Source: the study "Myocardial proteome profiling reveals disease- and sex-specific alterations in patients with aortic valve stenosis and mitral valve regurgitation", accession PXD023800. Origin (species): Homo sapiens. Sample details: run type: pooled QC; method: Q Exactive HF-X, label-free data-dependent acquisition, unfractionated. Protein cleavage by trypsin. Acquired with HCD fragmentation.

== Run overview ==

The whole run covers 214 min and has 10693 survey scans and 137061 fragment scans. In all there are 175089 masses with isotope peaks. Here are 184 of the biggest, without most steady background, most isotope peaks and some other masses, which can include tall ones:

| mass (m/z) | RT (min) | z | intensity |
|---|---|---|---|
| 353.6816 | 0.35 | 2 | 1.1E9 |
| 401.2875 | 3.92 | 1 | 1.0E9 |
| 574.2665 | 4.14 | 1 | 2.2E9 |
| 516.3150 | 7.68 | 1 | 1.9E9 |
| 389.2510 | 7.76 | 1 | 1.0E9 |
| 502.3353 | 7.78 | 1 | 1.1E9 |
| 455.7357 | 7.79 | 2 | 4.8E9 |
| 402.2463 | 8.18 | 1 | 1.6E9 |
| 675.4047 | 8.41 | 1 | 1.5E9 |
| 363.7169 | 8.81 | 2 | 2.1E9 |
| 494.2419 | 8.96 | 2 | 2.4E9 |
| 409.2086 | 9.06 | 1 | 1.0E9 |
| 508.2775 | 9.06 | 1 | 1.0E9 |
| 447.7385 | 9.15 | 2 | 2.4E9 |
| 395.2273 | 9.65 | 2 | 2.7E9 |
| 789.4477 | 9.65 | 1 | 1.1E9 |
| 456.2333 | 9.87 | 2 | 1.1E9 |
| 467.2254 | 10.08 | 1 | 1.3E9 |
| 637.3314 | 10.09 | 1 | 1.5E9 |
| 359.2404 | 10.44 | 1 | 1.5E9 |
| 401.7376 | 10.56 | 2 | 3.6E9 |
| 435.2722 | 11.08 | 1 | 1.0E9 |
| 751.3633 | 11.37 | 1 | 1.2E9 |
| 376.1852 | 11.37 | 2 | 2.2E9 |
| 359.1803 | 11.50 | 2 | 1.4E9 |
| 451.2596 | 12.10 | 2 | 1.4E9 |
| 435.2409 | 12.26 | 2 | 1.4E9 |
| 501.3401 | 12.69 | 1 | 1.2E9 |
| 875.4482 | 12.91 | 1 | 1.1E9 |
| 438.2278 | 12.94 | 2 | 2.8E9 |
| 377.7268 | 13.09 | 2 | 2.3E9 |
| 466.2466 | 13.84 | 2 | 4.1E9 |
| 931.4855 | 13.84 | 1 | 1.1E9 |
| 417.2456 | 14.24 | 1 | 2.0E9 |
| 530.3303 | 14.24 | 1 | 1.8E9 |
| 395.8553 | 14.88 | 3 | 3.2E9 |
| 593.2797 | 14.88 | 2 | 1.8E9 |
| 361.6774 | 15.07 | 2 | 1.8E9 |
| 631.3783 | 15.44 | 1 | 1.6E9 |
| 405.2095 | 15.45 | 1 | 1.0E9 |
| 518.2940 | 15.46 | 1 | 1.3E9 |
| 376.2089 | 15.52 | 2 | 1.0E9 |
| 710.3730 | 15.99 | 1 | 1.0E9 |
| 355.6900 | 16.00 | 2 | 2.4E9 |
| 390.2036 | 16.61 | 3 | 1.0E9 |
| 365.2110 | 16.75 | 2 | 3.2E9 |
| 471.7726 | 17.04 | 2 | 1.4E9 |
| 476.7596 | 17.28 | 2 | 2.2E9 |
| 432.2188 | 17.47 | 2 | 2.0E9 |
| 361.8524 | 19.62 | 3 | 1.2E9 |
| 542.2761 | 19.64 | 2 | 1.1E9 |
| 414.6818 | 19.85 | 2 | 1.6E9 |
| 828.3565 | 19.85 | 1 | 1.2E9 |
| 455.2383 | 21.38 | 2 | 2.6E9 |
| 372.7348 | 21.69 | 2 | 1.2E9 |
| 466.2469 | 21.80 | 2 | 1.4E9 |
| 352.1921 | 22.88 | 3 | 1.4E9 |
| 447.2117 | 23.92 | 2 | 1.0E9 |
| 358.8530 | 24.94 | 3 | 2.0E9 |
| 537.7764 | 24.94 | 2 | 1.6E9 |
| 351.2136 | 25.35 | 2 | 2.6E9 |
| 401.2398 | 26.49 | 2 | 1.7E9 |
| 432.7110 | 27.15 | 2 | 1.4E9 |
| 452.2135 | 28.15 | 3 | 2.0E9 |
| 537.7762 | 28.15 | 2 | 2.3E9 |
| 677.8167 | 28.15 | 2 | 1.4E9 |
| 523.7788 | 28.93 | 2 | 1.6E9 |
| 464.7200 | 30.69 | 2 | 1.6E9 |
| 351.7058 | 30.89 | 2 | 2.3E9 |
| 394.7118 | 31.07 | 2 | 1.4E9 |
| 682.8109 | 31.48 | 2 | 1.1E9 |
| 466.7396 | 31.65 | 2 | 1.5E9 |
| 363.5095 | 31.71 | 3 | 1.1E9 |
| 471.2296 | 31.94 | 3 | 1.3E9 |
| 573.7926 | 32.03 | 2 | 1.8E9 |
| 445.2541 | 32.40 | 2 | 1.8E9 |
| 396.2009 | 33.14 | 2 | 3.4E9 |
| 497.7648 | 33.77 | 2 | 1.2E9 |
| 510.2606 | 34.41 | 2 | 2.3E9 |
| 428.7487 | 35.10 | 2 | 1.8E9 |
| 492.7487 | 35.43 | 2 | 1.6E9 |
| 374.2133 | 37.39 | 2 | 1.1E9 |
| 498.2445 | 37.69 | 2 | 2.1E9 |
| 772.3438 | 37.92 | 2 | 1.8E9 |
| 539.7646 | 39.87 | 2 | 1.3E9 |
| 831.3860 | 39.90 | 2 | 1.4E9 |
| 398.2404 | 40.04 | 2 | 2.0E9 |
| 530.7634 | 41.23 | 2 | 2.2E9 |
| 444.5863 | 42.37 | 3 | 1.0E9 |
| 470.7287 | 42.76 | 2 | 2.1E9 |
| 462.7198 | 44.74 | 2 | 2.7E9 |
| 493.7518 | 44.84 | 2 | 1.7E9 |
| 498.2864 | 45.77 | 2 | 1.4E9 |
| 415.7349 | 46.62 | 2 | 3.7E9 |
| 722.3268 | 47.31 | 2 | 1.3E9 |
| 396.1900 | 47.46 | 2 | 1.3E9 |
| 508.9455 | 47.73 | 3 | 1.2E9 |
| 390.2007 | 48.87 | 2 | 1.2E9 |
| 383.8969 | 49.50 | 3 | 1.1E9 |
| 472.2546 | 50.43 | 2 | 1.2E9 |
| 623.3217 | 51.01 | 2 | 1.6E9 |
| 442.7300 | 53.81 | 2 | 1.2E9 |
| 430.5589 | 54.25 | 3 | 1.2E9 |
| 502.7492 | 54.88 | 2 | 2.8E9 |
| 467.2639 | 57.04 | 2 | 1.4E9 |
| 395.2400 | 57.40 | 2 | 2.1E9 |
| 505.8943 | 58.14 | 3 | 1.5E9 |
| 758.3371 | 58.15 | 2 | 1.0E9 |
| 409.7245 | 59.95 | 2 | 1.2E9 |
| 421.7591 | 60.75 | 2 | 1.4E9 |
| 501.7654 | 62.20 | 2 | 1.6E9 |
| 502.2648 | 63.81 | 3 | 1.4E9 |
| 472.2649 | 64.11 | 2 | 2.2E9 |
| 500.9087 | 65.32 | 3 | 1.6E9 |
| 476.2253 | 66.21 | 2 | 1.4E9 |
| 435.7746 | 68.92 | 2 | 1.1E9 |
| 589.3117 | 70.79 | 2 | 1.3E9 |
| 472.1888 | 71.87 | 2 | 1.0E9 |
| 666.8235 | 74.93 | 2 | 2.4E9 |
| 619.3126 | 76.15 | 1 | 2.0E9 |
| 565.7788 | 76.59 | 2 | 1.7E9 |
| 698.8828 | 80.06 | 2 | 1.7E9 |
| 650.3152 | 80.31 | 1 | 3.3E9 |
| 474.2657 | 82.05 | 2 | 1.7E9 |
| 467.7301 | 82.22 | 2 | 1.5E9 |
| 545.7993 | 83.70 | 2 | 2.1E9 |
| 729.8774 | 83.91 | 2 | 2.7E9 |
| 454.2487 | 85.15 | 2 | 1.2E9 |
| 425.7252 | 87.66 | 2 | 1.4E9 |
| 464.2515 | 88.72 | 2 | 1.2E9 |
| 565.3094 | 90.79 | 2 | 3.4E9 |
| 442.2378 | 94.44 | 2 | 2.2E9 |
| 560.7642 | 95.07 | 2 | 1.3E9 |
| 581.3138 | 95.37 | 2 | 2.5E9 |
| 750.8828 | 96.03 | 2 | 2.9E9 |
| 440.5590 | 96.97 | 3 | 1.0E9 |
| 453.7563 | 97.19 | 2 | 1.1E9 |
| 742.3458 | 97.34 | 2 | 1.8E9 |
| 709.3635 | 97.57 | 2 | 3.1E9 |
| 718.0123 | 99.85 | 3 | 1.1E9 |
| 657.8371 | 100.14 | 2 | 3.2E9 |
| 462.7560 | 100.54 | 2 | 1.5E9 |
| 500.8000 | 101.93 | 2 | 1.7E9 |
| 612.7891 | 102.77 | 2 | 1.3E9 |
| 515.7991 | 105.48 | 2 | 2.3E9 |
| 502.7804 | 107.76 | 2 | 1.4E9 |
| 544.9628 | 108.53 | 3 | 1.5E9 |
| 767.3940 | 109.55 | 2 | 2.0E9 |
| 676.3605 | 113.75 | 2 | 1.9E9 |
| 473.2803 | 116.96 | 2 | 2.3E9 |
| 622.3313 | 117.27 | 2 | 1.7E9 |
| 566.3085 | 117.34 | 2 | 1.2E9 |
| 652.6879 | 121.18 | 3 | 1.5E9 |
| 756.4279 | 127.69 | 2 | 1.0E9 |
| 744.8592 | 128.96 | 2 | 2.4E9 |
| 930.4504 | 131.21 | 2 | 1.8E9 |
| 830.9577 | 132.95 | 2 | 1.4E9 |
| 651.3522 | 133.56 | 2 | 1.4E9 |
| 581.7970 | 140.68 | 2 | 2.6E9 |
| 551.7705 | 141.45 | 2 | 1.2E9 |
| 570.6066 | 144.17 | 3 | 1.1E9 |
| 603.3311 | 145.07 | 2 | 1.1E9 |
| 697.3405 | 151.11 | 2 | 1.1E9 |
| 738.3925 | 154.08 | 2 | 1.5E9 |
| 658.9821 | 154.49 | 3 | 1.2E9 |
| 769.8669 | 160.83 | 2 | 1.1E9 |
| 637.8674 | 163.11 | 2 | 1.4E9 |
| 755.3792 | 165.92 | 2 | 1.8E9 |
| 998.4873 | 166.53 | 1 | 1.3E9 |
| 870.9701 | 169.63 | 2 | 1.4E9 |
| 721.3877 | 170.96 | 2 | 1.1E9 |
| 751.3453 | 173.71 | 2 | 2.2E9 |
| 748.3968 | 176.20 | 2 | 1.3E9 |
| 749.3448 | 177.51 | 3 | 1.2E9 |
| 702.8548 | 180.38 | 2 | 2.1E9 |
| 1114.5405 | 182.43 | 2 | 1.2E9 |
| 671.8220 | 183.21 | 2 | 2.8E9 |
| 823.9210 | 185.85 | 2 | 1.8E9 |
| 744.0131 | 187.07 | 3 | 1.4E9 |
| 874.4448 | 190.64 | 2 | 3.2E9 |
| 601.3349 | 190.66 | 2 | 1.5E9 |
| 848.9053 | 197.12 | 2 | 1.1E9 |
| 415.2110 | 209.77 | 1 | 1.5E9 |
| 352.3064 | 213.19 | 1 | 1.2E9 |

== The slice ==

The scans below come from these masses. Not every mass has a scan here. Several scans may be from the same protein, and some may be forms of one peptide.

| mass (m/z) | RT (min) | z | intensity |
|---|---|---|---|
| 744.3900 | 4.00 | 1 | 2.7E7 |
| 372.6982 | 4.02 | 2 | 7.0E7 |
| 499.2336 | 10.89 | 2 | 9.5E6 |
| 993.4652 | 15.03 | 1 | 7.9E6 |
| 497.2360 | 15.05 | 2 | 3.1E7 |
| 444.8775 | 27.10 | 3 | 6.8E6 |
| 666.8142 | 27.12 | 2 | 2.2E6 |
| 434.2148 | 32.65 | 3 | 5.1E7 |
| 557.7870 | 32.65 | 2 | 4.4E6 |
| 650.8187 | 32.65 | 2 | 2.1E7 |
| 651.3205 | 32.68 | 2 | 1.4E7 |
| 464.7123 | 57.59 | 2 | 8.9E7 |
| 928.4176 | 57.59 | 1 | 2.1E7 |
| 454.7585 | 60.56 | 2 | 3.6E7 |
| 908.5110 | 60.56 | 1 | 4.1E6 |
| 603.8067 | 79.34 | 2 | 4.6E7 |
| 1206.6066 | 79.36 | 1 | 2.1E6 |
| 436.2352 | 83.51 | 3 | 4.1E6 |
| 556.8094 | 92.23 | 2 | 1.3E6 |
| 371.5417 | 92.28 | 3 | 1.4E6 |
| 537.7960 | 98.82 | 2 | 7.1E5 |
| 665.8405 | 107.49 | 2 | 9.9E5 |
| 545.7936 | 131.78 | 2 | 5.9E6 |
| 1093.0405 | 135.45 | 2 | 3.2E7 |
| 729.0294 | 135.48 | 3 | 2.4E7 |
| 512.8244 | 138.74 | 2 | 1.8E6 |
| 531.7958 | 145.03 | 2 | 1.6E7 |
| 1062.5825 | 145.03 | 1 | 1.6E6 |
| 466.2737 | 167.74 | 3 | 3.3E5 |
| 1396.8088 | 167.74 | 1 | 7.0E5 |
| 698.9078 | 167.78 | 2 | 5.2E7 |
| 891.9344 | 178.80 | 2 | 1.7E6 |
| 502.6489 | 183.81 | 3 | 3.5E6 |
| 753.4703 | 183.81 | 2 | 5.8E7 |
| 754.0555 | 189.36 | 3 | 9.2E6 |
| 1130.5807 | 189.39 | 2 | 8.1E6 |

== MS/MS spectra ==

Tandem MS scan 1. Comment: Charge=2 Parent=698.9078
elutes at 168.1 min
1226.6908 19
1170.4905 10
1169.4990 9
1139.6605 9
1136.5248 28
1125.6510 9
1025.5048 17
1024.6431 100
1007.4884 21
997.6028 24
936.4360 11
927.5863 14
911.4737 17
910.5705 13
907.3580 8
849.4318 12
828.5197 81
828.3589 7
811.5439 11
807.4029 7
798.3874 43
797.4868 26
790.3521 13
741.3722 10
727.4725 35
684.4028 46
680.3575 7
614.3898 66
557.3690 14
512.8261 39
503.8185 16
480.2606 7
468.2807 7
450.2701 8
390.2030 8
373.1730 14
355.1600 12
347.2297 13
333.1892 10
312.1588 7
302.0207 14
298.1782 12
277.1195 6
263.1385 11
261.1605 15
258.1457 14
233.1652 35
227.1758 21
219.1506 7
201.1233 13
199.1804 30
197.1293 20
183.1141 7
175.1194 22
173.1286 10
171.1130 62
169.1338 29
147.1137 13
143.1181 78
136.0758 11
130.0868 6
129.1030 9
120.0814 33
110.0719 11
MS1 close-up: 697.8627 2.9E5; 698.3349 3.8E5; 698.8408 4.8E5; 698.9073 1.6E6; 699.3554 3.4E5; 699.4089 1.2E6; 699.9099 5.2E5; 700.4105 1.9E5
Proposed peptide: GLSDPVTIGPITVK
Posterior probability: 0.99
From: Titin (TTN, Q8WZ42)
Matched peaks: y(10) = 1024.6431, y(8) = 828.5197, a(2) = 143.1181, y(6) = 614.3898, b(2) = 171.1130, y(10)++ = 512.8261, y(7) = 727.4725, PV-CO internal = 169.1338, PV internal = 197.1293, y(12) = 1226.6908, y(10)-H2O++ = 503.8185, y(5) = 557.3690, y(9) = 927.5863, b(3) = 258.1457, b(4) = 373.1730, y(9)-NH3 = 910.5705, y(1) = 147.1137, y(3) = 347.2297, LS internal = 201.1233, b(4)-H2O = 355.1600, PVT internal = 298.1782, LS-CO internal = 173.1286, y(11) = 1139.6605, y(1)-H2O = 129.1030, PVTIG internal = 468.2807, DPV internal = 312.1588, LS-H2O internal = 183.1141, y(1)-NH3 = 130.0868

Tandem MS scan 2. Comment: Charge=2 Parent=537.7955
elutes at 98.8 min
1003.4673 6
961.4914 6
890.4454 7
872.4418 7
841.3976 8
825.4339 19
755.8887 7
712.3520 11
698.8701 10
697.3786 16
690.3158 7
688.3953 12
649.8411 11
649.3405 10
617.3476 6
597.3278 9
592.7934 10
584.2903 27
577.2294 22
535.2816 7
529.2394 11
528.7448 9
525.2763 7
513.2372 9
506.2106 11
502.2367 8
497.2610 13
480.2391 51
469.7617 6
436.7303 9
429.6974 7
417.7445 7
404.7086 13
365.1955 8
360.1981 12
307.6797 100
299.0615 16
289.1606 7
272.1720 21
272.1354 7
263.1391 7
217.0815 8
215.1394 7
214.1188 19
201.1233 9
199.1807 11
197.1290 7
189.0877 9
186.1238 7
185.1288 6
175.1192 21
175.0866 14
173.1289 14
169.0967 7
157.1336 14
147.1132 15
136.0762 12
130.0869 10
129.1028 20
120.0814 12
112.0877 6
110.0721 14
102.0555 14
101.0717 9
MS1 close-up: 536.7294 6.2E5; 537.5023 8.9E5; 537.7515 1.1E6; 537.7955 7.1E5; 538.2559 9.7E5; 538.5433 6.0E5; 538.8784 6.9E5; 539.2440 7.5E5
Proposed peptide: LAW(ox)ALIEDK
Posterior probability: 0.40
From: Titin (TTN, Q8WZ42), if the peptide is right
Matched peaks: y(1)-H2O = 129.1028, y(1) = 147.1132, E immonium = 102.0555, a(2) = 157.1336, y(6) = 688.3953, y(1)-NH3 = 130.0869, y(7)-H2O++ = 436.7303, y(7) = 890.4454, y(7)-H2O = 872.4418, y(5) = 617.3476, b(2) = 185.1288, y(8) = 961.4914

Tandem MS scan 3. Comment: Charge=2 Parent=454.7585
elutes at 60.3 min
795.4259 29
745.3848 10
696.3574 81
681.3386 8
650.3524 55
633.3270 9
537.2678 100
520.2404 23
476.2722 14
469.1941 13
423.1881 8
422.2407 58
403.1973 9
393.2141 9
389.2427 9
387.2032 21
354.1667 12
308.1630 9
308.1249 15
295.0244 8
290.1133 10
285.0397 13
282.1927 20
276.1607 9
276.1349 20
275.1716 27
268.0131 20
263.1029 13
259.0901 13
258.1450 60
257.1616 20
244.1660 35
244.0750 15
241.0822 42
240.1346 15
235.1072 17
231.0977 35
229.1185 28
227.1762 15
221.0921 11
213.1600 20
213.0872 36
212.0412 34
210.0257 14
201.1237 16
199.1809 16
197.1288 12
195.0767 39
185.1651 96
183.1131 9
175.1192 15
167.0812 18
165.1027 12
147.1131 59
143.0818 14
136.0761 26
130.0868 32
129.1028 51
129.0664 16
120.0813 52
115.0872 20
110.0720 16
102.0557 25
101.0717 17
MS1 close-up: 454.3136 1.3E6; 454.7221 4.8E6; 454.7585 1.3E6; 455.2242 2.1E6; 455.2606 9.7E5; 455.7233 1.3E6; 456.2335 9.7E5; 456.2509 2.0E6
Proposed peptide: IVGYSIEK
Posterior probability: 0.99
From: Titin (TTN, Q8WZ42)
Matched peaks: a(2) = 185.1651, y(6) = 696.3574, y(2)-H2O = 258.1450, y(1) = 147.1131, y(1)-H2O = 129.1028, y(1)-NH3 = 130.0868, y(7) = 795.4259, Y immonium = 136.0761, E immonium = 102.0557, b(2) = 213.1600, GYS internal = 308.1249, y(4) = 476.2722, GYS-H2O internal = 290.1133, y(3) = 389.2427

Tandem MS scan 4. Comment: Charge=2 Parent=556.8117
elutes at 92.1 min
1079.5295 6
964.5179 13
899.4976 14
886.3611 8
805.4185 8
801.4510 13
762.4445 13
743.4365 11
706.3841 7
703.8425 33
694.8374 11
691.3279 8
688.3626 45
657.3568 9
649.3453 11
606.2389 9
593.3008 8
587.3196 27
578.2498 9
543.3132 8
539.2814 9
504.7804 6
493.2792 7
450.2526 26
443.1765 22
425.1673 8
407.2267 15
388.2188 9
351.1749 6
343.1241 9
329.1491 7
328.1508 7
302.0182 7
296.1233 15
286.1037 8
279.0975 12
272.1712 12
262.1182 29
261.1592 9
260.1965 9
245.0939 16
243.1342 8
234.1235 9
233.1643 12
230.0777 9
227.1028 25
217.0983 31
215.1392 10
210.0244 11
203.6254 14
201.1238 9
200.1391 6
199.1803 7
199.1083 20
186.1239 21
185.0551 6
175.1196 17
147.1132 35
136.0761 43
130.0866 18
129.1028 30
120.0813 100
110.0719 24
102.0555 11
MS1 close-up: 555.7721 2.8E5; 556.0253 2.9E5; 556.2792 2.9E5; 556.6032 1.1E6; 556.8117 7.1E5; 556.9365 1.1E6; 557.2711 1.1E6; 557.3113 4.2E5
Proposed peptide: NVHLELPYK
Posterior probability: 0.99
From: Titin (TTN, Q8WZ42)
Matched peaks: b(6)-H2O = 688.3626, Y immonium = 136.0761, y(1) = 147.1132, y(1)-H2O = 129.1028, y(7)++ = 450.2526, H immonium = 110.0719, a(2) = 186.1239, y(1)-NH3 = 130.0866, y(3) = 407.2267, y(7) = 899.4976, y(6) = 762.4445, y(5) = 649.3453, E immonium = 102.0555, b(5) = 593.3008, b(6) = 706.3841, b(3) = 351.1749

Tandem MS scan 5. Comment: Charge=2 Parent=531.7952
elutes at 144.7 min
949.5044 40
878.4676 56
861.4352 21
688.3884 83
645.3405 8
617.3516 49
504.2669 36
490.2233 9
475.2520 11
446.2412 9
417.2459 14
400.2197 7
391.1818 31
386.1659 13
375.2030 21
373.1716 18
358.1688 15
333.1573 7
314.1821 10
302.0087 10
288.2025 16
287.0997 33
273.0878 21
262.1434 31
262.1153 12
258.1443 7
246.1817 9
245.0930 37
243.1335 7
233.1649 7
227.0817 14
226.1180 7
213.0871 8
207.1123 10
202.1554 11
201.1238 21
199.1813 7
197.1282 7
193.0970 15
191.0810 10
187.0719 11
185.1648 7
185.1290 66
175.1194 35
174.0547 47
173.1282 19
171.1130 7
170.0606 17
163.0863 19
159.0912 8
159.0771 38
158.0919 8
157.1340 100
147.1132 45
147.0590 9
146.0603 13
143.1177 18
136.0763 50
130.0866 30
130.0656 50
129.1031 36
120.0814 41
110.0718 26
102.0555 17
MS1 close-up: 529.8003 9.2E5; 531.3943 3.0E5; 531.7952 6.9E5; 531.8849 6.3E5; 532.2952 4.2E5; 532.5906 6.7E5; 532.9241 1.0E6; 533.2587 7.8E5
Proposed peptide: LAW(kyn)ALIEDK
Posterior probability: 0.90
From: Titin (TTN, Q8WZ42)
Matched peaks: a(2) = 157.1340, y(6) = 688.3884, b(2) = 185.1290, y(7) = 878.4676, y(5) = 617.3516, y(1) = 147.1132, y(8) = 949.5044, y(4) = 504.2669, y(1)-H2O = 129.1031, y(3) = 391.1818, y(2) = 262.1434, y(1)-NH3 = 130.0866, b(3) = 375.2030, y(7)-NH3 = 861.4352, y(3)-H2O = 373.1716, E immonium = 102.0555, y(8)++ = 475.2520, b(4) = 446.2412, W immonium = 159.0912, IE internal = 243.1335, AW(kyn)A internal = 333.1573

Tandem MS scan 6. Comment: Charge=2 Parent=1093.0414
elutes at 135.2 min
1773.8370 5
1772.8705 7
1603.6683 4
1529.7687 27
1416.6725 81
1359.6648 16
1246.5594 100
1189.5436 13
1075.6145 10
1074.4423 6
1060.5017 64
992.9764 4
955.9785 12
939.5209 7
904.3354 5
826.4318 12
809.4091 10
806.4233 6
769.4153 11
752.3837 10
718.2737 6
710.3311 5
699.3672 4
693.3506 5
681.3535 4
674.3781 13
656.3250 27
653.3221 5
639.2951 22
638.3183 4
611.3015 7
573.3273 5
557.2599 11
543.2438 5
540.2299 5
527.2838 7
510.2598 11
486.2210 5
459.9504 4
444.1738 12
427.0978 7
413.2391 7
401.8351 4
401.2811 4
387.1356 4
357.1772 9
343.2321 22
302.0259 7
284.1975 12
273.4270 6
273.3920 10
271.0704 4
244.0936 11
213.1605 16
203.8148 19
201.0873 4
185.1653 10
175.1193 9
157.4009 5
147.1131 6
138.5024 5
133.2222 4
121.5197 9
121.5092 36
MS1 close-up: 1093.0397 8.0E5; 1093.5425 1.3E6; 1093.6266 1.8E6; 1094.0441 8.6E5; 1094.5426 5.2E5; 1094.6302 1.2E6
Proposed peptide: VLAENEIGIGEPC(cam)ETTEPVK
Posterior probability: 0.99
From: Titin (TTN, Q8WZ42)
Matched peaks: y(11) = 1246.5594, y(13) = 1416.6725, y(9) = 1060.5017, b(6) = 656.3250, y(14) = 1529.7687, b(6)-NH3 = 639.2951, y(3) = 343.2321, b(2) = 213.1605, y(12) = 1359.6648, y(6) = 674.3781, y(10) = 1189.5436, b(3) = 284.1975, AENE internal = 444.1738, b(8) = 826.4318, b(5)-NH3 = 510.2598, EN internal = 244.0936, b(7) = 769.4153, b(8)-NH3 = 809.4091, a(2) = 185.1653, b(7)-NH3 = 752.3837, NEI internal = 357.1772, b(4) = 413.2391, y(16) = 1772.8705, b(9) = 939.5209, b(5) = 527.2838, PC(cam)ETTE internal = 718.2737, y(1) = 147.1131, y(5) = 573.3273, ENEI internal = 486.2210, AE internal = 201.0873, b(6)-H2O = 638.3183, EPC(cam) internal = 387.1356

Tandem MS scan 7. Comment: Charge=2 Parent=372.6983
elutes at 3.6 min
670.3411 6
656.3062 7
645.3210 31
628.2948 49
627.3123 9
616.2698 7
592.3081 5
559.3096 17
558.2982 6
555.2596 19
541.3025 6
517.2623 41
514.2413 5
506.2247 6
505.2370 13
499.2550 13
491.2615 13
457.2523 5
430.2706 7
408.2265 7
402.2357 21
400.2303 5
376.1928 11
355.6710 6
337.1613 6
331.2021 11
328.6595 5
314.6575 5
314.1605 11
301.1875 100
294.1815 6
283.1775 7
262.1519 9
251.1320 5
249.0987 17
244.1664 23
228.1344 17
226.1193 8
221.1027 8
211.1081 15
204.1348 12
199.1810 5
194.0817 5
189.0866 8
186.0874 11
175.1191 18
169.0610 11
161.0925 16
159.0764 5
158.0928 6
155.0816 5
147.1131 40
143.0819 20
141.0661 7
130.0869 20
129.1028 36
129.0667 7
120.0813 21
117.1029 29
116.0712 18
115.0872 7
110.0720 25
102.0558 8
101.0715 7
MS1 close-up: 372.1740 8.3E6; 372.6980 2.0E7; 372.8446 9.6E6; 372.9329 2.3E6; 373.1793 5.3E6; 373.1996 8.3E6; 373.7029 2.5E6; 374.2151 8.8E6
Proposed peptide: VQDTPGK
Posterior probability: 0.99
From: Titin (TTN, Q8WZ42)
Matched peaks: y(3) = 301.1875, y(6)-NH3 = 628.2948, y(5) = 517.2623, y(1) = 147.1131, y(1)-H2O = 129.1028, y(6) = 645.3210, y(4) = 402.2357, y(1)-NH3 = 130.0869, b(2) = 228.1344, b(2)-NH3 = 211.1081, y(5)-H2O = 499.2550, y(2) = 204.1348, y(6)-H2O++ = 314.1605, y(6)-H2O = 627.3123, y(3)-H2O = 283.1775, Q immonium = 101.0715, PG internal = 155.0816

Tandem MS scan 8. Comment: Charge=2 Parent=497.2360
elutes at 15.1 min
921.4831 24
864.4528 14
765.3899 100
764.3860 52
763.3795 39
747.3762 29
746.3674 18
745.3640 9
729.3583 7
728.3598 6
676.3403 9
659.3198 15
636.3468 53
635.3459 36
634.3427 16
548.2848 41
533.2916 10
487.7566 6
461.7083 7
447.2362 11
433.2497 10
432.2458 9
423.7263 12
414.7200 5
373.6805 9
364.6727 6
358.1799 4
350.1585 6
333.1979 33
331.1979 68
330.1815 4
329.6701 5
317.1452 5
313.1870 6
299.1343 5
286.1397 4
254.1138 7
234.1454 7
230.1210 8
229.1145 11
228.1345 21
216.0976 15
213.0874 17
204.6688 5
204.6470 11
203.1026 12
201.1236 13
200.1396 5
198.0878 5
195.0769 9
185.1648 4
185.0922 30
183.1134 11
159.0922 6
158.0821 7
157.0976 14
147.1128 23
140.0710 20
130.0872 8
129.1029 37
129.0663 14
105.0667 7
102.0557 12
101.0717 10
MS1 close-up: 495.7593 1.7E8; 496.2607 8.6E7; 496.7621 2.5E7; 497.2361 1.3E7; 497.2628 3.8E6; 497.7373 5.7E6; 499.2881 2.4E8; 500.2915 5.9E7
Proposed peptide: ETSQTNWK
Posterior probability: 0.99
From: Titin (TTN, Q8WZ42)
Matched peaks: y(4) = 548.2848, y(6) = 763.3795, y(1)-H2O = 129.1029, y(2) = 333.1979, y(1) = 147.1128, b(2)-H2O = 213.0874, y(5)-NH3 = 659.3198, a(2) = 203.1026, a(1) = 102.0557, y(3) = 447.2362, Q immonium = 101.0717, y(5) = 676.3403, y(6)-NH3++ = 373.6805, y(6)-H2O = 745.3640, y(1)-NH3 = 130.0872, W immonium = 159.0922, y(5)-H2O++ = 329.6701, TSQ internal = 317.1452, TSQ-H2O internal = 299.1343
Another precursor seems to contribute: AGVETTTPSK, 2+, precursor 495.76. Ions: b(2) = 129.0663, b(3) = 228.1345, y(2) = 234.1454, y(3) = 331.1979, y(4) = 432.2458, y(5) = 533.2916, y(6) = 634.3427

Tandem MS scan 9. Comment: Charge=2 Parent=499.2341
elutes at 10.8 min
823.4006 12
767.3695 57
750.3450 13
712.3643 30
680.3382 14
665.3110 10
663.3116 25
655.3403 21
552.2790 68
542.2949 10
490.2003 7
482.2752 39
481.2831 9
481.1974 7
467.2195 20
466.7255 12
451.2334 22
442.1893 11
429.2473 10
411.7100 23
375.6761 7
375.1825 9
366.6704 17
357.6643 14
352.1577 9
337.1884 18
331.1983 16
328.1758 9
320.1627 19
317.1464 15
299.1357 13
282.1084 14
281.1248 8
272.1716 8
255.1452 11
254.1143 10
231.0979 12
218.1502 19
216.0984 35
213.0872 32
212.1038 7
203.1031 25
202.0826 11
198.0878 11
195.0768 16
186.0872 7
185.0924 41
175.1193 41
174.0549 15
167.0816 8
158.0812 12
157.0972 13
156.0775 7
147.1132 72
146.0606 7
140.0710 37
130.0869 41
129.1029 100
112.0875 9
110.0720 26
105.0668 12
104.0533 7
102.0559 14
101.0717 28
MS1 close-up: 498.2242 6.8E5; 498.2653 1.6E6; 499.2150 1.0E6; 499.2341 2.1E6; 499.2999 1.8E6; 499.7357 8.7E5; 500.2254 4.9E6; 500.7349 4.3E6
Against scan 8, the neutral mass is about 4.00 Da heavier. Recurring here: that scan's y(1). Moved by the same mass: that scan's y(2) to 337.1884, y(3) to 451.2334, y(4) to 552.2790, y(5) to 680.3382, y(6) to 767.3695.
Proposed peptide: ETSQTNW(kyn)K
Posterior probability: 0.90
From: Titin (TTN, Q8WZ42)
Matched peaks: y(1)-H2O = 129.1029, y(1) = 147.1132, y(4) = 552.2790, y(6) = 767.3695, y(1)-NH3 = 130.0869, b(2)-H2O = 213.0872, Q immonium = 101.0717, y(5)-NH3 = 663.3116, a(2) = 203.1031, y(3) = 451.2334, y(2)-NH3 = 320.1627, y(2) = 337.1884, TSQ internal = 317.1464, y(5) = 680.3382, a(1) = 102.0559, y(6)-NH3 = 750.3450, TSQ-H2O internal = 299.1357, b(2) = 231.0979, y(6)-H2O++ = 375.1825, y(6)-NH3++ = 375.6761

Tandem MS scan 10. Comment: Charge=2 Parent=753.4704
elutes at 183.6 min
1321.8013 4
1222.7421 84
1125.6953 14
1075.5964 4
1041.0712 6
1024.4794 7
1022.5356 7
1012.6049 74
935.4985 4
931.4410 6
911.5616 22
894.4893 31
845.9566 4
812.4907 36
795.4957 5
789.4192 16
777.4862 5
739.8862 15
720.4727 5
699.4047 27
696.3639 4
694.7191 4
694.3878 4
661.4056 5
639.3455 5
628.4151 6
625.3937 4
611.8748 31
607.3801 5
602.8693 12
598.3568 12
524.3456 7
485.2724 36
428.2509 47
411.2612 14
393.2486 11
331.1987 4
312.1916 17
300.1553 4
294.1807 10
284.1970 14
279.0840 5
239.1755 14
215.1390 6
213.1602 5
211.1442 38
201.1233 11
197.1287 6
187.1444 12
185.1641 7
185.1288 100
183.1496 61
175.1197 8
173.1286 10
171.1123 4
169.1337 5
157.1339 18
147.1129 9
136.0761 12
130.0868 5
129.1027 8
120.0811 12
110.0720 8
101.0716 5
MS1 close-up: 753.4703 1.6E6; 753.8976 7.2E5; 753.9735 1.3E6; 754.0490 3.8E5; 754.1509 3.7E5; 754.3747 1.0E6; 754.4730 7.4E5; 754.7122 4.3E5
Proposed peptide: IAVPITVITLGPPSK
Posterior probability: 0.99
From: Titin (TTN, Q8WZ42)
Matched peaks: b(2) = 185.1288, y(12) = 1222.7421, y(10) = 1012.6049, PI-CO internal = 183.1496, y(4) = 428.2509, PI internal = 211.1442, y(8) = 812.4907, y(5) = 485.2724, y(12)++ = 611.8748, y(7) = 699.4047, y(9) = 911.5616, a(2) = 157.1339, PIT internal = 312.1916, VPIT internal = 411.2612, b(3) = 284.1970, y(11) = 1125.6953, y(6) = 598.3568, y(12)-H2O++ = 602.8693, IT-CO internal = 187.1444, TV internal = 201.1233, TV-CO internal = 173.1286, PIT-H2O internal = 294.1807, y(1) = 147.1129, y(1)-H2O = 129.1027, VI-CO internal = 185.1641, PITVI internal = 524.3456, IT internal = 215.1390, VP internal = 197.1287, y(13)++ = 661.4056, y(1)-NH3 = 130.0868, VP-CO internal = 169.1337, VI internal = 213.1602, PITVIT internal = 625.3937, y(3) = 331.1987, AV internal = 171.1123, y(13) = 1321.8013

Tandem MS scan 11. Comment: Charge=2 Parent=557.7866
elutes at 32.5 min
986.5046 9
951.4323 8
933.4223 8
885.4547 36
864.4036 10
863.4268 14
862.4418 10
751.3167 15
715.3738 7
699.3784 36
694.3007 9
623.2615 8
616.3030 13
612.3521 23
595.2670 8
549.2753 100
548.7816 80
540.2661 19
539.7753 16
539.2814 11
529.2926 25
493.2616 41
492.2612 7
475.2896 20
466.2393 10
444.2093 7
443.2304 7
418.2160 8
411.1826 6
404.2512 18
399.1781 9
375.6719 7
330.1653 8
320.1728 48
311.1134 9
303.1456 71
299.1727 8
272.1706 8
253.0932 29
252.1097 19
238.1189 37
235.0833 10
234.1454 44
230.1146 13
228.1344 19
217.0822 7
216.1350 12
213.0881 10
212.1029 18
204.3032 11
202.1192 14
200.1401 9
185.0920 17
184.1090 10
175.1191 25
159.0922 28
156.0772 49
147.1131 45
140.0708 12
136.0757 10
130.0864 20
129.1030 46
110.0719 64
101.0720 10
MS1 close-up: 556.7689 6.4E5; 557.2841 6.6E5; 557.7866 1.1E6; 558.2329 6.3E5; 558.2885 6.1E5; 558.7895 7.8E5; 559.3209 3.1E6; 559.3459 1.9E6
Proposed peptide: QTWSHAGISK
Posterior probability: 0.99
From: Titin (TTN, Q8WZ42)
Matched peaks: prec-NH3++ = 549.2753, prec-H2O++ = 548.7816, H immonium = 110.0719, y(1)-H2O = 129.1030, y(1) = 147.1131, y(2) = 234.1454, y(8) = 885.4547, y(7) = 699.3784, W immonium = 159.0922, y(6) = 612.3521, y(5) = 475.2896, y(1)-NH3 = 130.0864, y(4) = 404.2512, b(2)-H2O = 212.1029, b(7)-NH3 = 751.3167, b(8)-H2O = 863.4268, a(2) = 202.1192, b(2) = 230.1146, y(2)-H2O = 216.1350, b(8)-NH3 = 864.4036, b(2)-NH3 = 213.0881, a(1) = 101.0720, b(6)-NH3 = 694.3007, y(9) = 986.5046, b(9)-NH3 = 951.4323, b(5)-NH3 = 623.2615, b(7)-H2O++ = 375.6719, y(8)++ = 443.2304

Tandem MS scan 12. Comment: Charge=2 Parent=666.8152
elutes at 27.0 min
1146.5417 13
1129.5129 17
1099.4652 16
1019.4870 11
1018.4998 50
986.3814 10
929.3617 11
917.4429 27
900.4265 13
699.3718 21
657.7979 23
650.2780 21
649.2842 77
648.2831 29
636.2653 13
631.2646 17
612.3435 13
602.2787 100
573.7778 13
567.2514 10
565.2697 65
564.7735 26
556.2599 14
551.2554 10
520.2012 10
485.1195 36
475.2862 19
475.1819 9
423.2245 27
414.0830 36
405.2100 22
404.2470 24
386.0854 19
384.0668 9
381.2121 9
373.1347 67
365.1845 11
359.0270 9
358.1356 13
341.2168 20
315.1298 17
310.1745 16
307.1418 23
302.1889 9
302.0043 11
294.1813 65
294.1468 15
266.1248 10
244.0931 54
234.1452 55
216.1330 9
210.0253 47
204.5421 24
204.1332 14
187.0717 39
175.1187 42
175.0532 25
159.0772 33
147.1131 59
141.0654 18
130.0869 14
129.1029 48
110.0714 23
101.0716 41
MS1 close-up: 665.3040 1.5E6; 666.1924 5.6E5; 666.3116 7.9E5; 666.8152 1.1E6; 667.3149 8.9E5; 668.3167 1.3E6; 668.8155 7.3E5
Against scan 11, the neutral mass is about 218.06 Da heavier. Shared peaks include scan 11's y(1), y(2), y(4), y(5), y(6) and y(7).
Proposed peptide: GEQTW(diox)SHAGISK
Posterior probability: 0.90
From: Titin (TTN, Q8WZ42)
Matched peaks: y(10)-NH3++ = 565.2697, y(1) = 147.1131, y(2) = 234.1452, y(9) = 1018.4998, y(1)-H2O = 129.1029, Q immonium = 101.0716, b(2) = 187.0717, a(2) = 159.0772, y(8) = 917.4429, y(10)-H2O++ = 564.7735, y(4) = 404.2470, H immonium = 110.0714, prec-H2O++ = 657.7979, y(7) = 699.3718, y(5) = 475.2862, y(10)-NH3 = 1129.5129, b(3) = 315.1298, b(10) = 1099.4652, y(1)-NH3 = 130.0869, y(8)-NH3 = 900.4265, y(10)++ = 573.7778, y(10) = 1146.5417, y(6) = 612.3435, b(8) = 929.3617, HAG internal = 266.1248, b(9) = 986.3814, y(2)-H2O = 216.1330

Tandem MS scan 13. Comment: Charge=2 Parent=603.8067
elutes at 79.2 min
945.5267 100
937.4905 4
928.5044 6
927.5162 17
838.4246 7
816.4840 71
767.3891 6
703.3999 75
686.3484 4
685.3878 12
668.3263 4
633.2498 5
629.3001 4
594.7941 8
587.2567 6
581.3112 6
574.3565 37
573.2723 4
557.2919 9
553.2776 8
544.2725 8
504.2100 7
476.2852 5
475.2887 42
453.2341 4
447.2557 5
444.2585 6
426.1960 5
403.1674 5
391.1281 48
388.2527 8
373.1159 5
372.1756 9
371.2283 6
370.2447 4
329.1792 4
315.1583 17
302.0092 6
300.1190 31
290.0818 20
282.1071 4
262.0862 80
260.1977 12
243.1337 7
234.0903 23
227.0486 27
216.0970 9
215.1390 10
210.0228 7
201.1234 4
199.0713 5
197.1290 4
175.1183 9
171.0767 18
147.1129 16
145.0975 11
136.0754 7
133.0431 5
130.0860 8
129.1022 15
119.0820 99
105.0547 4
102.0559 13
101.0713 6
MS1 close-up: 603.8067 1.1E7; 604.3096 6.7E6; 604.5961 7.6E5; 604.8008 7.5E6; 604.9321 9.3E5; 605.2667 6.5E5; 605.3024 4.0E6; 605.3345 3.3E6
Proposed peptide: TC(cam)EIEVSQLK
Posterior probability: 0.99
From: Titin (TTN, Q8WZ42)
Matched peaks: y(8) = 945.5267, b(2) = 262.0862, y(6) = 703.3999, y(7) = 816.4840, b(3) = 391.1281, y(4) = 475.2887, y(5) = 574.3565, a(2) = 234.0903, C(cam)E internal = 290.0818, y(8)-H2O = 927.5162, y(1) = 147.1129, y(1)-H2O = 129.1022, E immonium = 102.0559, y(6)-H2O = 685.3878, y(2) = 260.1977, EI-CO internal = 215.1390, EIE internal = 372.1756, SQ internal = 216.0970, y(3) = 388.2527, y(9)-H2O++ = 544.2725, y(9)++ = 553.2776, y(1)-NH3 = 130.0860, b(4) = 504.2100, EI internal = 243.1337, Q immonium = 101.0713, y(8)-NH3 = 928.5044, y(3)-NH3 = 371.2283, b(3)-H2O = 373.1159, C(cam) immonium = 133.0431, b(5) = 633.2498, C(cam)EI internal = 403.1674, y(3)-H2O = 370.2447

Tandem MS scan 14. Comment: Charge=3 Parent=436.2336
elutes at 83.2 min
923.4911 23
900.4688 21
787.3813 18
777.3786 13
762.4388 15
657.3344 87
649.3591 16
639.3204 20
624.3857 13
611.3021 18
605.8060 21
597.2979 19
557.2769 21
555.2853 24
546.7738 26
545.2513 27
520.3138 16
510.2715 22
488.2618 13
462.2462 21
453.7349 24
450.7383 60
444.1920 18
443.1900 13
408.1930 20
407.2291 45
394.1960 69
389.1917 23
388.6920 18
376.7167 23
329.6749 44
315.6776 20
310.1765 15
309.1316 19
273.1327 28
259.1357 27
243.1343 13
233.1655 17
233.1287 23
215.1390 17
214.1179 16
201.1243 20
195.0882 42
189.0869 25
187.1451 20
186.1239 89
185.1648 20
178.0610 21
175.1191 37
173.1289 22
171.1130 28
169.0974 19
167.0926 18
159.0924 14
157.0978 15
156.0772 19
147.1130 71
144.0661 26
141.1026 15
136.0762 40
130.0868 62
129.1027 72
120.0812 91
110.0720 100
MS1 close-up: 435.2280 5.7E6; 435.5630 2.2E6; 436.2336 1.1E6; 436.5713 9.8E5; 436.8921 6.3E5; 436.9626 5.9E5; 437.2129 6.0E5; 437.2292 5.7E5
Compared with scan 4, this peptide measures about 194.07 Da heavier. Shared peaks include that scan's y(1), y(3), y(5) and y(6). Shifted by that mass: scan 4's b(5) to 787.3813 (b(7) here), b(6) to 900.4688 (b(8) here).
Proposed peptide: GHNVHLELPYK
Posterior probability: 0.99
From: Titin (TTN, Q8WZ42)
Matched peaks: H immonium = 110.0720, y(1)-H2O = 129.1027, y(1) = 147.1130, b(7)++ = 394.1960, y(1)-NH3 = 130.0868, b(8)++ = 450.7383, y(3) = 407.2291, b(6)++ = 329.6749, b(2) = 195.0882, Y immonium = 136.0762, b(5)++ = 273.1327, b(8) = 900.4688, b(3) = 309.1316, b(7) = 787.3813, a(2) = 167.0926, y(5) = 649.3591, y(4) = 520.3138, y(2) = 310.1765, y(6) = 762.4388

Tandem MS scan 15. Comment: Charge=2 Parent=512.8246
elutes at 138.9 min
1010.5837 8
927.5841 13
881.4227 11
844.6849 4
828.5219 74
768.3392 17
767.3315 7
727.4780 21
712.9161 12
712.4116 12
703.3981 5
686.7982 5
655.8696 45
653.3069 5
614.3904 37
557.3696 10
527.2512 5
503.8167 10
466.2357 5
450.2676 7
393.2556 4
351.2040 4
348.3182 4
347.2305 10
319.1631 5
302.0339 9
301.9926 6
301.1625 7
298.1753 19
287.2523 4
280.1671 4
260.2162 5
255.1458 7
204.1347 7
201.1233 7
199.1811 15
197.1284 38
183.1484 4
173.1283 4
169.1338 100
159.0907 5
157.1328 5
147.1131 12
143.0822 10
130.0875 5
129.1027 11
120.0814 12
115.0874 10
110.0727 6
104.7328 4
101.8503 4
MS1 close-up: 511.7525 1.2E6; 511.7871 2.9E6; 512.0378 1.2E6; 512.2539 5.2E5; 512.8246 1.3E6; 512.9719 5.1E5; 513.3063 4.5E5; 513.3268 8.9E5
Compared with scan 1, the neutral mass is about 372.17 Da lighter. The peaks in common include that scan's y(1), y(3), y(5), y(6), y(7), y(8) and y(9).
Proposed peptide: PVTIGPITVK
Posterior probability: 0.99
From: Titin (TTN, Q8WZ42)
Matched peaks: a(2) = 169.1338, y(8) = 828.5219, b(2) = 197.1284, y(6) = 614.3904, y(7) = 727.4780, b(3) = 298.1753, y(9) = 927.5841, y(1) = 147.1131, y(1)-H2O = 129.1027, y(3) = 347.2305, prec-H2O++ = 503.8167, y(5) = 557.3696, VT internal = 201.1233, b(5)-H2O = 450.2676, y(1)-NH3 = 130.0875, b(3)-H2O = 280.1671, b(4)-H2O = 393.2556, VT-CO internal = 173.1283

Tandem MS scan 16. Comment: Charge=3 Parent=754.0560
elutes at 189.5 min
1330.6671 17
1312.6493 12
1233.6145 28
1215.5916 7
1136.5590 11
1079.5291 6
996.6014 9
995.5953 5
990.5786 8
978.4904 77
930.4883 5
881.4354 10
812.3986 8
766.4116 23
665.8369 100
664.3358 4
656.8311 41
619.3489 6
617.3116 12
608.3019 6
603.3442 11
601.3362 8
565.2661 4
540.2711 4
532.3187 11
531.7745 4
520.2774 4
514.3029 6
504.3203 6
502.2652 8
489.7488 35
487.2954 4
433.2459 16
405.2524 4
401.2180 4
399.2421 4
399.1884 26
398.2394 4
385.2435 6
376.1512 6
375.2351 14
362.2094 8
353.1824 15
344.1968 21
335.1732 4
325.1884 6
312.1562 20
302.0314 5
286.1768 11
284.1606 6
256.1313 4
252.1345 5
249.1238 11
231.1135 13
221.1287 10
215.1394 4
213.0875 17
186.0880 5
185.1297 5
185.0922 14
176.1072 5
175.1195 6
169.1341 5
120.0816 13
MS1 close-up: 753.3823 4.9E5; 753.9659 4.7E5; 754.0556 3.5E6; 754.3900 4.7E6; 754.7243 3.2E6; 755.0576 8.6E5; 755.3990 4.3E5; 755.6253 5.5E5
Proposed peptide: FTLAVSPVDPPGTPDYIDVTR
Posterior probability: 0.99
From: Titin (TTN, Q8WZ42)
Matched peaks: y(12)++ = 665.8369, y(8) = 978.4904, y(12)-H2O++ = 656.8311, y(8)++ = 489.7488, y(11) = 1233.6145, SPVD internal = 399.1884, y(6) = 766.4116, b(3)-H2O = 344.1968, PVD internal = 312.1562, DP internal = 213.0875, y(12) = 1330.6671, b(4) = 433.2459, PPGT internal = 353.1824, SP internal = 185.0922, y(3) = 375.2351, b(2)-H2O = 231.1135, F immonium = 120.0816, y(11)++ = 617.3116, y(12)-H2O = 1312.6493, y(10) = 1136.5590, b(5) = 532.3187, y(5) = 603.3442, b(2) = 249.1238, TLA internal = 286.1768, y(7) = 881.4354, a(2) = 221.1287, b(3) = 362.2094, b(6)-H2O = 601.3362, y(15)-H2O++ = 812.3986, y(11)-H2O = 1215.5916, y(1) = 175.1195, PDY internal = 376.1512, y(11)-H2O++ = 608.3019, b(5)-H2O = 514.3029, b(6) = 619.3489, TLAV internal = 385.2435, y(9) = 1079.5291, a(5) = 504.3203, VSP internal = 284.1606, b(9) = 930.4883, LA internal = 185.1297, PPG internal = 252.1345, PGT internal = 256.1313, TL internal = 215.1394, PPGTPD internal = 565.2661, y(9)++ = 540.2711, a(4) = 405.2524

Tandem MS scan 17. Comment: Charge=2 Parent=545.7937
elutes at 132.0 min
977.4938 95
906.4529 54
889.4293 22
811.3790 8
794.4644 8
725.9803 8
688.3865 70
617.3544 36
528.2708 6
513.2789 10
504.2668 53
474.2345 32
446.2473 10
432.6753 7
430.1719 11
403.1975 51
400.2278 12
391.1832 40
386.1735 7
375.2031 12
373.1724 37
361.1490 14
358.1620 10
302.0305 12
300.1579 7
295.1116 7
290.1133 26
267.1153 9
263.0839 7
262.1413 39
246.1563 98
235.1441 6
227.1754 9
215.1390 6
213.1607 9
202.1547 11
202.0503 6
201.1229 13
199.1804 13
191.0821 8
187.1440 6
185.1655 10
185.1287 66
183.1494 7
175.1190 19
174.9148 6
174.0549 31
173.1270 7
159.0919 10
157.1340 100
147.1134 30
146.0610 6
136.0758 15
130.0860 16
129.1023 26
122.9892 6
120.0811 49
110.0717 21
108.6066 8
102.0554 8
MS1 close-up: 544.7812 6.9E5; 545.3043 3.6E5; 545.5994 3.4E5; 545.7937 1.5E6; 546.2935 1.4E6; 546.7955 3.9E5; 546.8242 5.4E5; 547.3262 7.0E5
Against scan 5, this peptide measures about 28.00 Da heavier. The peaks in common include that scan's b(2), y(1), y(2), y(3), y(4), y(5) and y(6). Shifted by that mass: scan 5's b(3) to 403.1975, b(4) to 474.2345, y(7) to 906.4529, y(8) to 977.4938.
Proposed peptide: LAW(diox)ALIEDK
Posterior probability: 0.90
From: Titin (TTN, Q8WZ42)
Matched peaks: a(2) = 157.1340, y(8) = 977.4938, y(6) = 688.3865, b(2) = 185.1287, y(7) = 906.4529, y(4) = 504.2668, b(3) = 403.1975, y(3) = 391.1832, y(2) = 262.1413, y(3)-H2O = 373.1724, y(5) = 617.3544, b(4) = 474.2345, y(1) = 147.1134, y(1)-H2O = 129.1023, AW(diox) internal = 290.1133, y(7)-NH3 = 889.4293, y(1)-NH3 = 130.0860, AW(diox)A internal = 361.1490, LI-CO internal = 199.1804, a(3) = 375.2031, IED internal = 358.1620, W immonium = 159.0919, LI internal = 227.1754, E immonium = 102.0554

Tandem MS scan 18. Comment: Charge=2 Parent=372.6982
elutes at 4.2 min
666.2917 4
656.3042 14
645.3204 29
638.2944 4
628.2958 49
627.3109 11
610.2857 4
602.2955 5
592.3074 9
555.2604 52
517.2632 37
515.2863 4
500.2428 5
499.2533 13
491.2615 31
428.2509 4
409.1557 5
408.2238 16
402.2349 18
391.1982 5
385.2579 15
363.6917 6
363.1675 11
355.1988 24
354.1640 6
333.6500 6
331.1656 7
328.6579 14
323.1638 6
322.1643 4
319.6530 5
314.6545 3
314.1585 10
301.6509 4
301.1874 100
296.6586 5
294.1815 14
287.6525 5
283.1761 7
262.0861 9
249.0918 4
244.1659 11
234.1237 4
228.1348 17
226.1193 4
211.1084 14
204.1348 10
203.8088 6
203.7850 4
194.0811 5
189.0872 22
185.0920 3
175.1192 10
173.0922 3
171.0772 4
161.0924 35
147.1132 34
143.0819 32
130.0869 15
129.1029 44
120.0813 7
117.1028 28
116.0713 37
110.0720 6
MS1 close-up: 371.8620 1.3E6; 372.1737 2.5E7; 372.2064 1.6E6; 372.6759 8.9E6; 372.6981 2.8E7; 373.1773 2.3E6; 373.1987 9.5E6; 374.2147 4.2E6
The same precursor as scan 7. Recurring here: that scan's b(2), y(1), y(2), y(3), y(4), y(5) and y(6).
Proposed peptide: VQDTPGK
Posterior probability: 0.99
From: Titin (TTN, Q8WZ42)
Matched peaks: y(3) = 301.1874, y(6)-NH3 = 628.2958, y(1)-H2O = 129.1029, y(5) = 517.2632, y(1) = 147.1132, y(6) = 645.3204, y(4) = 402.2349, b(2) = 228.1348, y(1)-NH3 = 130.0869, b(2)-NH3 = 211.1084, y(5)-H2O = 499.2533, y(6)-H2O = 627.3109, y(2) = 204.1348, y(6)-H2O++ = 314.1585, y(3)-H2O = 283.1761, y(6)++ = 323.1638, prec-H2O++ = 363.6917, y(6)-NH3++ = 314.6545

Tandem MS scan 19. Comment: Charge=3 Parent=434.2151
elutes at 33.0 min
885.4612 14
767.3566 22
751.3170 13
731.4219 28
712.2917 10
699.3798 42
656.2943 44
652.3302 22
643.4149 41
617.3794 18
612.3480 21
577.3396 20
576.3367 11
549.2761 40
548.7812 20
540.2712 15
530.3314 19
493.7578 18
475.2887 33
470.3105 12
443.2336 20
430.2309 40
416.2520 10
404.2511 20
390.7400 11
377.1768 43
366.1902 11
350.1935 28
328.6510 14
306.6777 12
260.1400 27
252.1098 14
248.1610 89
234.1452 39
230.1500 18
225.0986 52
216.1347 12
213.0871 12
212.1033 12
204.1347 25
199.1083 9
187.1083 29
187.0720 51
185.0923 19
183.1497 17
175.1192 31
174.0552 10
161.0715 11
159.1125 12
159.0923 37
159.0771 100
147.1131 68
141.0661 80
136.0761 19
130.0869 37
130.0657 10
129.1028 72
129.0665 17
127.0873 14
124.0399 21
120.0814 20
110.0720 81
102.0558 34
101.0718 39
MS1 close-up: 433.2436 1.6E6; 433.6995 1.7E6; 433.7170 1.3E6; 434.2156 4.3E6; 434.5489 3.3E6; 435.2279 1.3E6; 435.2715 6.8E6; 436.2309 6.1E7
Compared with scan 12, the neutral mass is about 31.99 Da lighter. The peaks in common include scan 12's b(2), y(1), y(2), y(4), y(5), y(6) and y(7). Shifted by that mass: that scan's y(8) to 885.4612.
Proposed peptide: GEQTWSHAGISK
Posterior probability: 0.99
From: Titin (TTN, Q8WZ42)
Matched peaks: a(2) = 159.0771, H immonium = 110.0720, y(1)-H2O = 129.1028, y(1) = 147.1131, b(2) = 187.0720, y(7) = 699.3798, y(10)-NH3++ = 549.2761, y(2) = 234.1452, Q immonium = 101.0718, y(1)-NH3 = 130.0869, W immonium = 159.0923, E immonium = 102.0558, y(5) = 475.2887, y(7)++ = 350.1935, y(6) = 612.3480, y(10)-H2O++ = 548.7812, y(8)++ = 443.2336, y(4) = 404.2511, y(9)++ = 493.7578, y(8) = 885.4612, y(2)-H2O = 216.1347, y(6)++ = 306.6777

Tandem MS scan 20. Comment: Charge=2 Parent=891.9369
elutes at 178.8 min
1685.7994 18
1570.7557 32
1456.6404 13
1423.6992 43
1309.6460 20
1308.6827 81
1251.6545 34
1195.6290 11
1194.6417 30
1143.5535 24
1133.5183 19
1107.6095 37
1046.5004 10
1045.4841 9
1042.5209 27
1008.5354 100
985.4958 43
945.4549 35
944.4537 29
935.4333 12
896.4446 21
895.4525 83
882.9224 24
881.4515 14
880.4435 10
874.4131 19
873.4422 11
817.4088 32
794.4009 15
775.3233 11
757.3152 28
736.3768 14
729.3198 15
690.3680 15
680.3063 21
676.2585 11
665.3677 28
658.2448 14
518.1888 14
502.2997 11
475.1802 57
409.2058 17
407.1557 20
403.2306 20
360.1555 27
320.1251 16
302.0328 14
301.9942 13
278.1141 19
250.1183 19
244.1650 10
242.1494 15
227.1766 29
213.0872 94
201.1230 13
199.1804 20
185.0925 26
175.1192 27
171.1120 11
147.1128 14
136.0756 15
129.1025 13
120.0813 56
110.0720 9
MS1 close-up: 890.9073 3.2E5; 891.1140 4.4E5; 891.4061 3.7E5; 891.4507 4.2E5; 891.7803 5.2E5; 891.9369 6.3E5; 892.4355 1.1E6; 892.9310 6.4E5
Proposed peptide: PDFDGGSVITEYVVER
Posterior probability: 0.99
From: Titin (TTN, Q8WZ42)
Matched peaks: y(8) = 1008.5354, b(2) = 213.0872, y(7) = 895.4525, y(12) = 1308.6827, b(4) = 475.1802, F immonium = 120.0813, y(13) = 1423.6992, y(9) = 1107.6095, y(11) = 1251.6545, y(14) = 1570.7557, y(10) = 1194.6417, b(8)-H2O = 757.3152, y(5) = 665.3677, y(1) = 175.1192, b(3) = 360.1555, a(2) = 185.0925, prec-H2O++ = 882.9224, y(3) = 403.2306, y(15) = 1685.7994, FDG internal = 320.1251, y(6) = 794.4009, Y immonium = 136.0756, b(7)-H2O = 658.2448, y(4) = 502.2997, b(8) = 775.3233, b(7) = 676.2585

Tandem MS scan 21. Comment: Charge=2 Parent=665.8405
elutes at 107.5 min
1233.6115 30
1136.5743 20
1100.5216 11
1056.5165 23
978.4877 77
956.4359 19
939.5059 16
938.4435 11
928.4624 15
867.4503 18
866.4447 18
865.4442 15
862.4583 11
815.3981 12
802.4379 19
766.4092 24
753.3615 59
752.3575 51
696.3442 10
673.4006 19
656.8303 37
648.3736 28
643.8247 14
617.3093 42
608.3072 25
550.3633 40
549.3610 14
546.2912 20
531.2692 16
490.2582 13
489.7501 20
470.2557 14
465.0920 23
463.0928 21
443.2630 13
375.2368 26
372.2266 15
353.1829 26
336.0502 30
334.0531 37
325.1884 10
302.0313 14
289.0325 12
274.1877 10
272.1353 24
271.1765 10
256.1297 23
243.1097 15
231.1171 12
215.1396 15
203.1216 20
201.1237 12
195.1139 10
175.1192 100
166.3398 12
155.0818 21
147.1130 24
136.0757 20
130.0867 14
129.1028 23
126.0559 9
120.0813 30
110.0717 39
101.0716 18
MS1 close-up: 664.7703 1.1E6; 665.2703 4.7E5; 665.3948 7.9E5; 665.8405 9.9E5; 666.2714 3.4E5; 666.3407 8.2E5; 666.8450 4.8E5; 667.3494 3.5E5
Against scan 16, the neutral mass is about 929.48 Da lighter. Shared peaks include scan 16's y(1), y(3), y(6), y(8), y(8)++, y(10), y(11) and y(11)++.
Proposed peptide: PPGTPDYIDVTR
Posterior probability: 0.90
From: Titin (TTN, Q8WZ42)
Matched peaks: y(1) = 175.1192, y(8) = 978.4877, y(11)++ = 617.3093, prec-H2O++ = 656.8303, y(11) = 1233.6115, y(3) = 375.2368, b(4) = 353.1829, y(11)-H2O++ = 608.3072, y(6) = 766.4092, PGT internal = 256.1297, Y immonium = 136.0757, y(8)++ = 489.7501, y(10) = 1136.5743, b(9) = 956.4359, y(9)-H2O++ = 531.2692, y(4) = 490.2582, b(2) = 195.1139, a(4) = 325.1884

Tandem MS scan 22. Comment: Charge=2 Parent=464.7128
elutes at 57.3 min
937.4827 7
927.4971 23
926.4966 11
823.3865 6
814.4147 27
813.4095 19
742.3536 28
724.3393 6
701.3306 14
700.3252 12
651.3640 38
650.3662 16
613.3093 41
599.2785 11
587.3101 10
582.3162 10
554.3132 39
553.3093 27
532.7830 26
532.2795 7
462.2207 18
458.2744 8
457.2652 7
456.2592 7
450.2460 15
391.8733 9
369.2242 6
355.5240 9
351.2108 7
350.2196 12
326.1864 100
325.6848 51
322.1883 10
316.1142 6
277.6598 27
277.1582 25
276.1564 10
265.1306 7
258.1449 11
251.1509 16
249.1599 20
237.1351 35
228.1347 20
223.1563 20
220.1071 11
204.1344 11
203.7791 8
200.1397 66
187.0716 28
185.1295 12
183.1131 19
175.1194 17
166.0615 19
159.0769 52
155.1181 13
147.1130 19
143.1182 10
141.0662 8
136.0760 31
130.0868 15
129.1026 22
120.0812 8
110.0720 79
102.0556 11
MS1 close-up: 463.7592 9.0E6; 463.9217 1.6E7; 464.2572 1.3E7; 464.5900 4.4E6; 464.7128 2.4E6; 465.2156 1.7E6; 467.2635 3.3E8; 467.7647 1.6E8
Proposed peptide: DAEYQFR
Posterior probability: 0.95
From: Titin (TTN, Q8WZ42)
Matched peaks: a(2) = 159.0769, y(4) = 613.3093, Y immonium = 136.0760, y(5) = 742.3536, b(2) = 187.0716, y(1) = 175.1194, y(3) = 450.2460, E immonium = 102.0556, y(2) = 322.1883, F immonium = 120.0812, y(5)-H2O = 724.3393, b(3) = 316.1142
Another precursor seems to contribute: NLVHIITHGEEK, 3+, precursor 463.92. Ions: y(1) = 147.1130, b(2) = 228.1347, y(2) = 276.1564, y(4) = 462.2207, y(5) = 599.2785, y(6) = 700.3252, y(7) = 813.4095, y(8) = 926.4966

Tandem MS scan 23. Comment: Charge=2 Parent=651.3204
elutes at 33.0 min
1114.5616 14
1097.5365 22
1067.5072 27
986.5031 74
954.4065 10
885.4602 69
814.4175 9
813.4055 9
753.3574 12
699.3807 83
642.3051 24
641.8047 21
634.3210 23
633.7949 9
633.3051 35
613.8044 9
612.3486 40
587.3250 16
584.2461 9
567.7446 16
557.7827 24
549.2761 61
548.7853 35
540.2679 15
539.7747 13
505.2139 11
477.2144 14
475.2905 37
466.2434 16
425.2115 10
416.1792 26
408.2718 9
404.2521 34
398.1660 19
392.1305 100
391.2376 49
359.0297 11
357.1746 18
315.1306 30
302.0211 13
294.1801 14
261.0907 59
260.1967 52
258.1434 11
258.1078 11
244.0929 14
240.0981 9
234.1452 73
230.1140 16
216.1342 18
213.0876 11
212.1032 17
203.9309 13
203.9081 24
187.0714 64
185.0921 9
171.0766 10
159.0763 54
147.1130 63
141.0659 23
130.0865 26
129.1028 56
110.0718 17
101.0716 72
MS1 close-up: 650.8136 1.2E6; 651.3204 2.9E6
Proposed peptide: GEQTWSHAGISK picked at isotope +1
Posterior probability: 0.99
From: Titin (TTN, Q8WZ42)
Matched peaks: y(7) = 699.3807, y(9) = 986.5031, y(2) = 234.1452, Q immonium = 101.0716, y(8) = 885.4602, b(2) = 187.0714, y(1) = 147.1130, y(10)-NH3++ = 549.2761, y(1)-H2O = 129.1028, a(2) = 159.0763, y(6) = 612.3486, y(5) = 475.2905, y(10)-H2O++ = 548.7853, y(4) = 404.2521, b(3) = 315.1306, y(1)-NH3 = 130.0865, b(4) = 416.1792, prec-NH3++ = 642.3051, y(10)++ = 557.7827, y(10)-NH3 = 1097.5365, b(4)-H2O = 398.1660, y(2)-H2O = 216.1342, QT-H2O internal = 212.1032, H immonium = 110.0718, QT internal = 230.1140, y(10) = 1114.5616, GIS internal = 258.1434, EQ internal = 258.1078, b(9) = 954.4065, b(5)-H2O = 584.2461, EQ-H2O internal = 240.0981

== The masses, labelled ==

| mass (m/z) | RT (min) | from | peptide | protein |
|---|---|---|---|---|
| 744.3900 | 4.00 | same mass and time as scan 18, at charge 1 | VQDTPGK | TTN |
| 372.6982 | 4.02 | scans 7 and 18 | VQDTPGK | TTN |
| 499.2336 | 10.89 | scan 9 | ETSQTNW(kyn)K | TTN |
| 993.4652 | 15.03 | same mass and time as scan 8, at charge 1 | ETSQTNWK | TTN |
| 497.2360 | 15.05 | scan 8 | ETSQTNWK | TTN |
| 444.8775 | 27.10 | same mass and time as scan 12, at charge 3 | GEQTW(diox)SHAGISK | TTN |
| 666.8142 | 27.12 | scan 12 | GEQTW(diox)SHAGISK | TTN |
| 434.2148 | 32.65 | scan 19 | GEQTWSHAGISK | TTN |
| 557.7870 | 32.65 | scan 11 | QTWSHAGISK | TTN |
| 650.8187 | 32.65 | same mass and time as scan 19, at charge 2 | GEQTWSHAGISK | TTN |
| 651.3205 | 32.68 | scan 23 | GEQTWSHAGISK picked at isotope +1 | TTN |
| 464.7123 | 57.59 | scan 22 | DAEYQFR | TTN |
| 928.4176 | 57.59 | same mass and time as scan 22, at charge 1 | DAEYQFR | TTN |
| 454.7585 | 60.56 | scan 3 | IVGYSIEK | TTN |
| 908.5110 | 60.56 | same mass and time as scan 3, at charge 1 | IVGYSIEK | TTN |
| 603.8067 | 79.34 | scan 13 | TC(cam)EIEVSQLK | TTN |
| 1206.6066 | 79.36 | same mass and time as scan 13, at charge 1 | TC(cam)EIEVSQLK | TTN |
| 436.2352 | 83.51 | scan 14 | GHNVHLELPYK | TTN |
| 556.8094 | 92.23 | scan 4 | NVHLELPYK | TTN |
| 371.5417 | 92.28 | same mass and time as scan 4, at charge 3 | NVHLELPYK | TTN |
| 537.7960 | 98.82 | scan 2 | LAW(ox)ALIEDK (only a guess) | TTN, if the peptide is right |
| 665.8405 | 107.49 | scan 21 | PPGTPDYIDVTR | TTN |
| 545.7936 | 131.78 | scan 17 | LAW(diox)ALIEDK | TTN |
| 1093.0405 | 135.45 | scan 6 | VLAENEIGIGEPC(cam)ETTEPVK | TTN |
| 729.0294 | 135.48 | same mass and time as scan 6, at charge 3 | VLAENEIGIGEPC(cam)ETTEPVK | TTN |
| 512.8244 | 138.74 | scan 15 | PVTIGPITVK | TTN |
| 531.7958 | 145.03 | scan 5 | LAW(kyn)ALIEDK | TTN |
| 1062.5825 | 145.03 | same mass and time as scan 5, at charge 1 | LAW(kyn)ALIEDK | TTN |
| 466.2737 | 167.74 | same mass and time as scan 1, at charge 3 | GLSDPVTIGPITVK | TTN |
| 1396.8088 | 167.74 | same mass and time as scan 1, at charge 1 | GLSDPVTIGPITVK | TTN |
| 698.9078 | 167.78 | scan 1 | GLSDPVTIGPITVK | TTN |
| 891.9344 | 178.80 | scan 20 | PDFDGGSVITEYVVER | TTN |
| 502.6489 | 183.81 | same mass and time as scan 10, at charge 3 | IAVPITVITLGPPSK | TTN |
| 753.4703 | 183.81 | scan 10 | IAVPITVITLGPPSK | TTN |
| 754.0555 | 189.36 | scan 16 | FTLAVSPVDPPGTPDYIDVTR | TTN |
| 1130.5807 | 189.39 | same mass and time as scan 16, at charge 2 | FTLAVSPVDPPGTPDYIDVTR | TTN |

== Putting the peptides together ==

- Scans 1, 3, 4, 5, 6, 7, 8, 9, 10, 11, 12, 13, 14, 15, 16, 17, 18, 19, 20, 21, 22 and 23: 17 peptides of Titin (TTN, Q8WZ42). These scans cover residues 28366-28385, 28413-28428, 28432-28453, 28469-28482, 28505-28515, 28572-28586, 28625-28632, 28651-28657, 28775-28795, 28813-28820, 28975-28981 and 29024-29032 of its 34350 residues. Scan 2 may belong here too.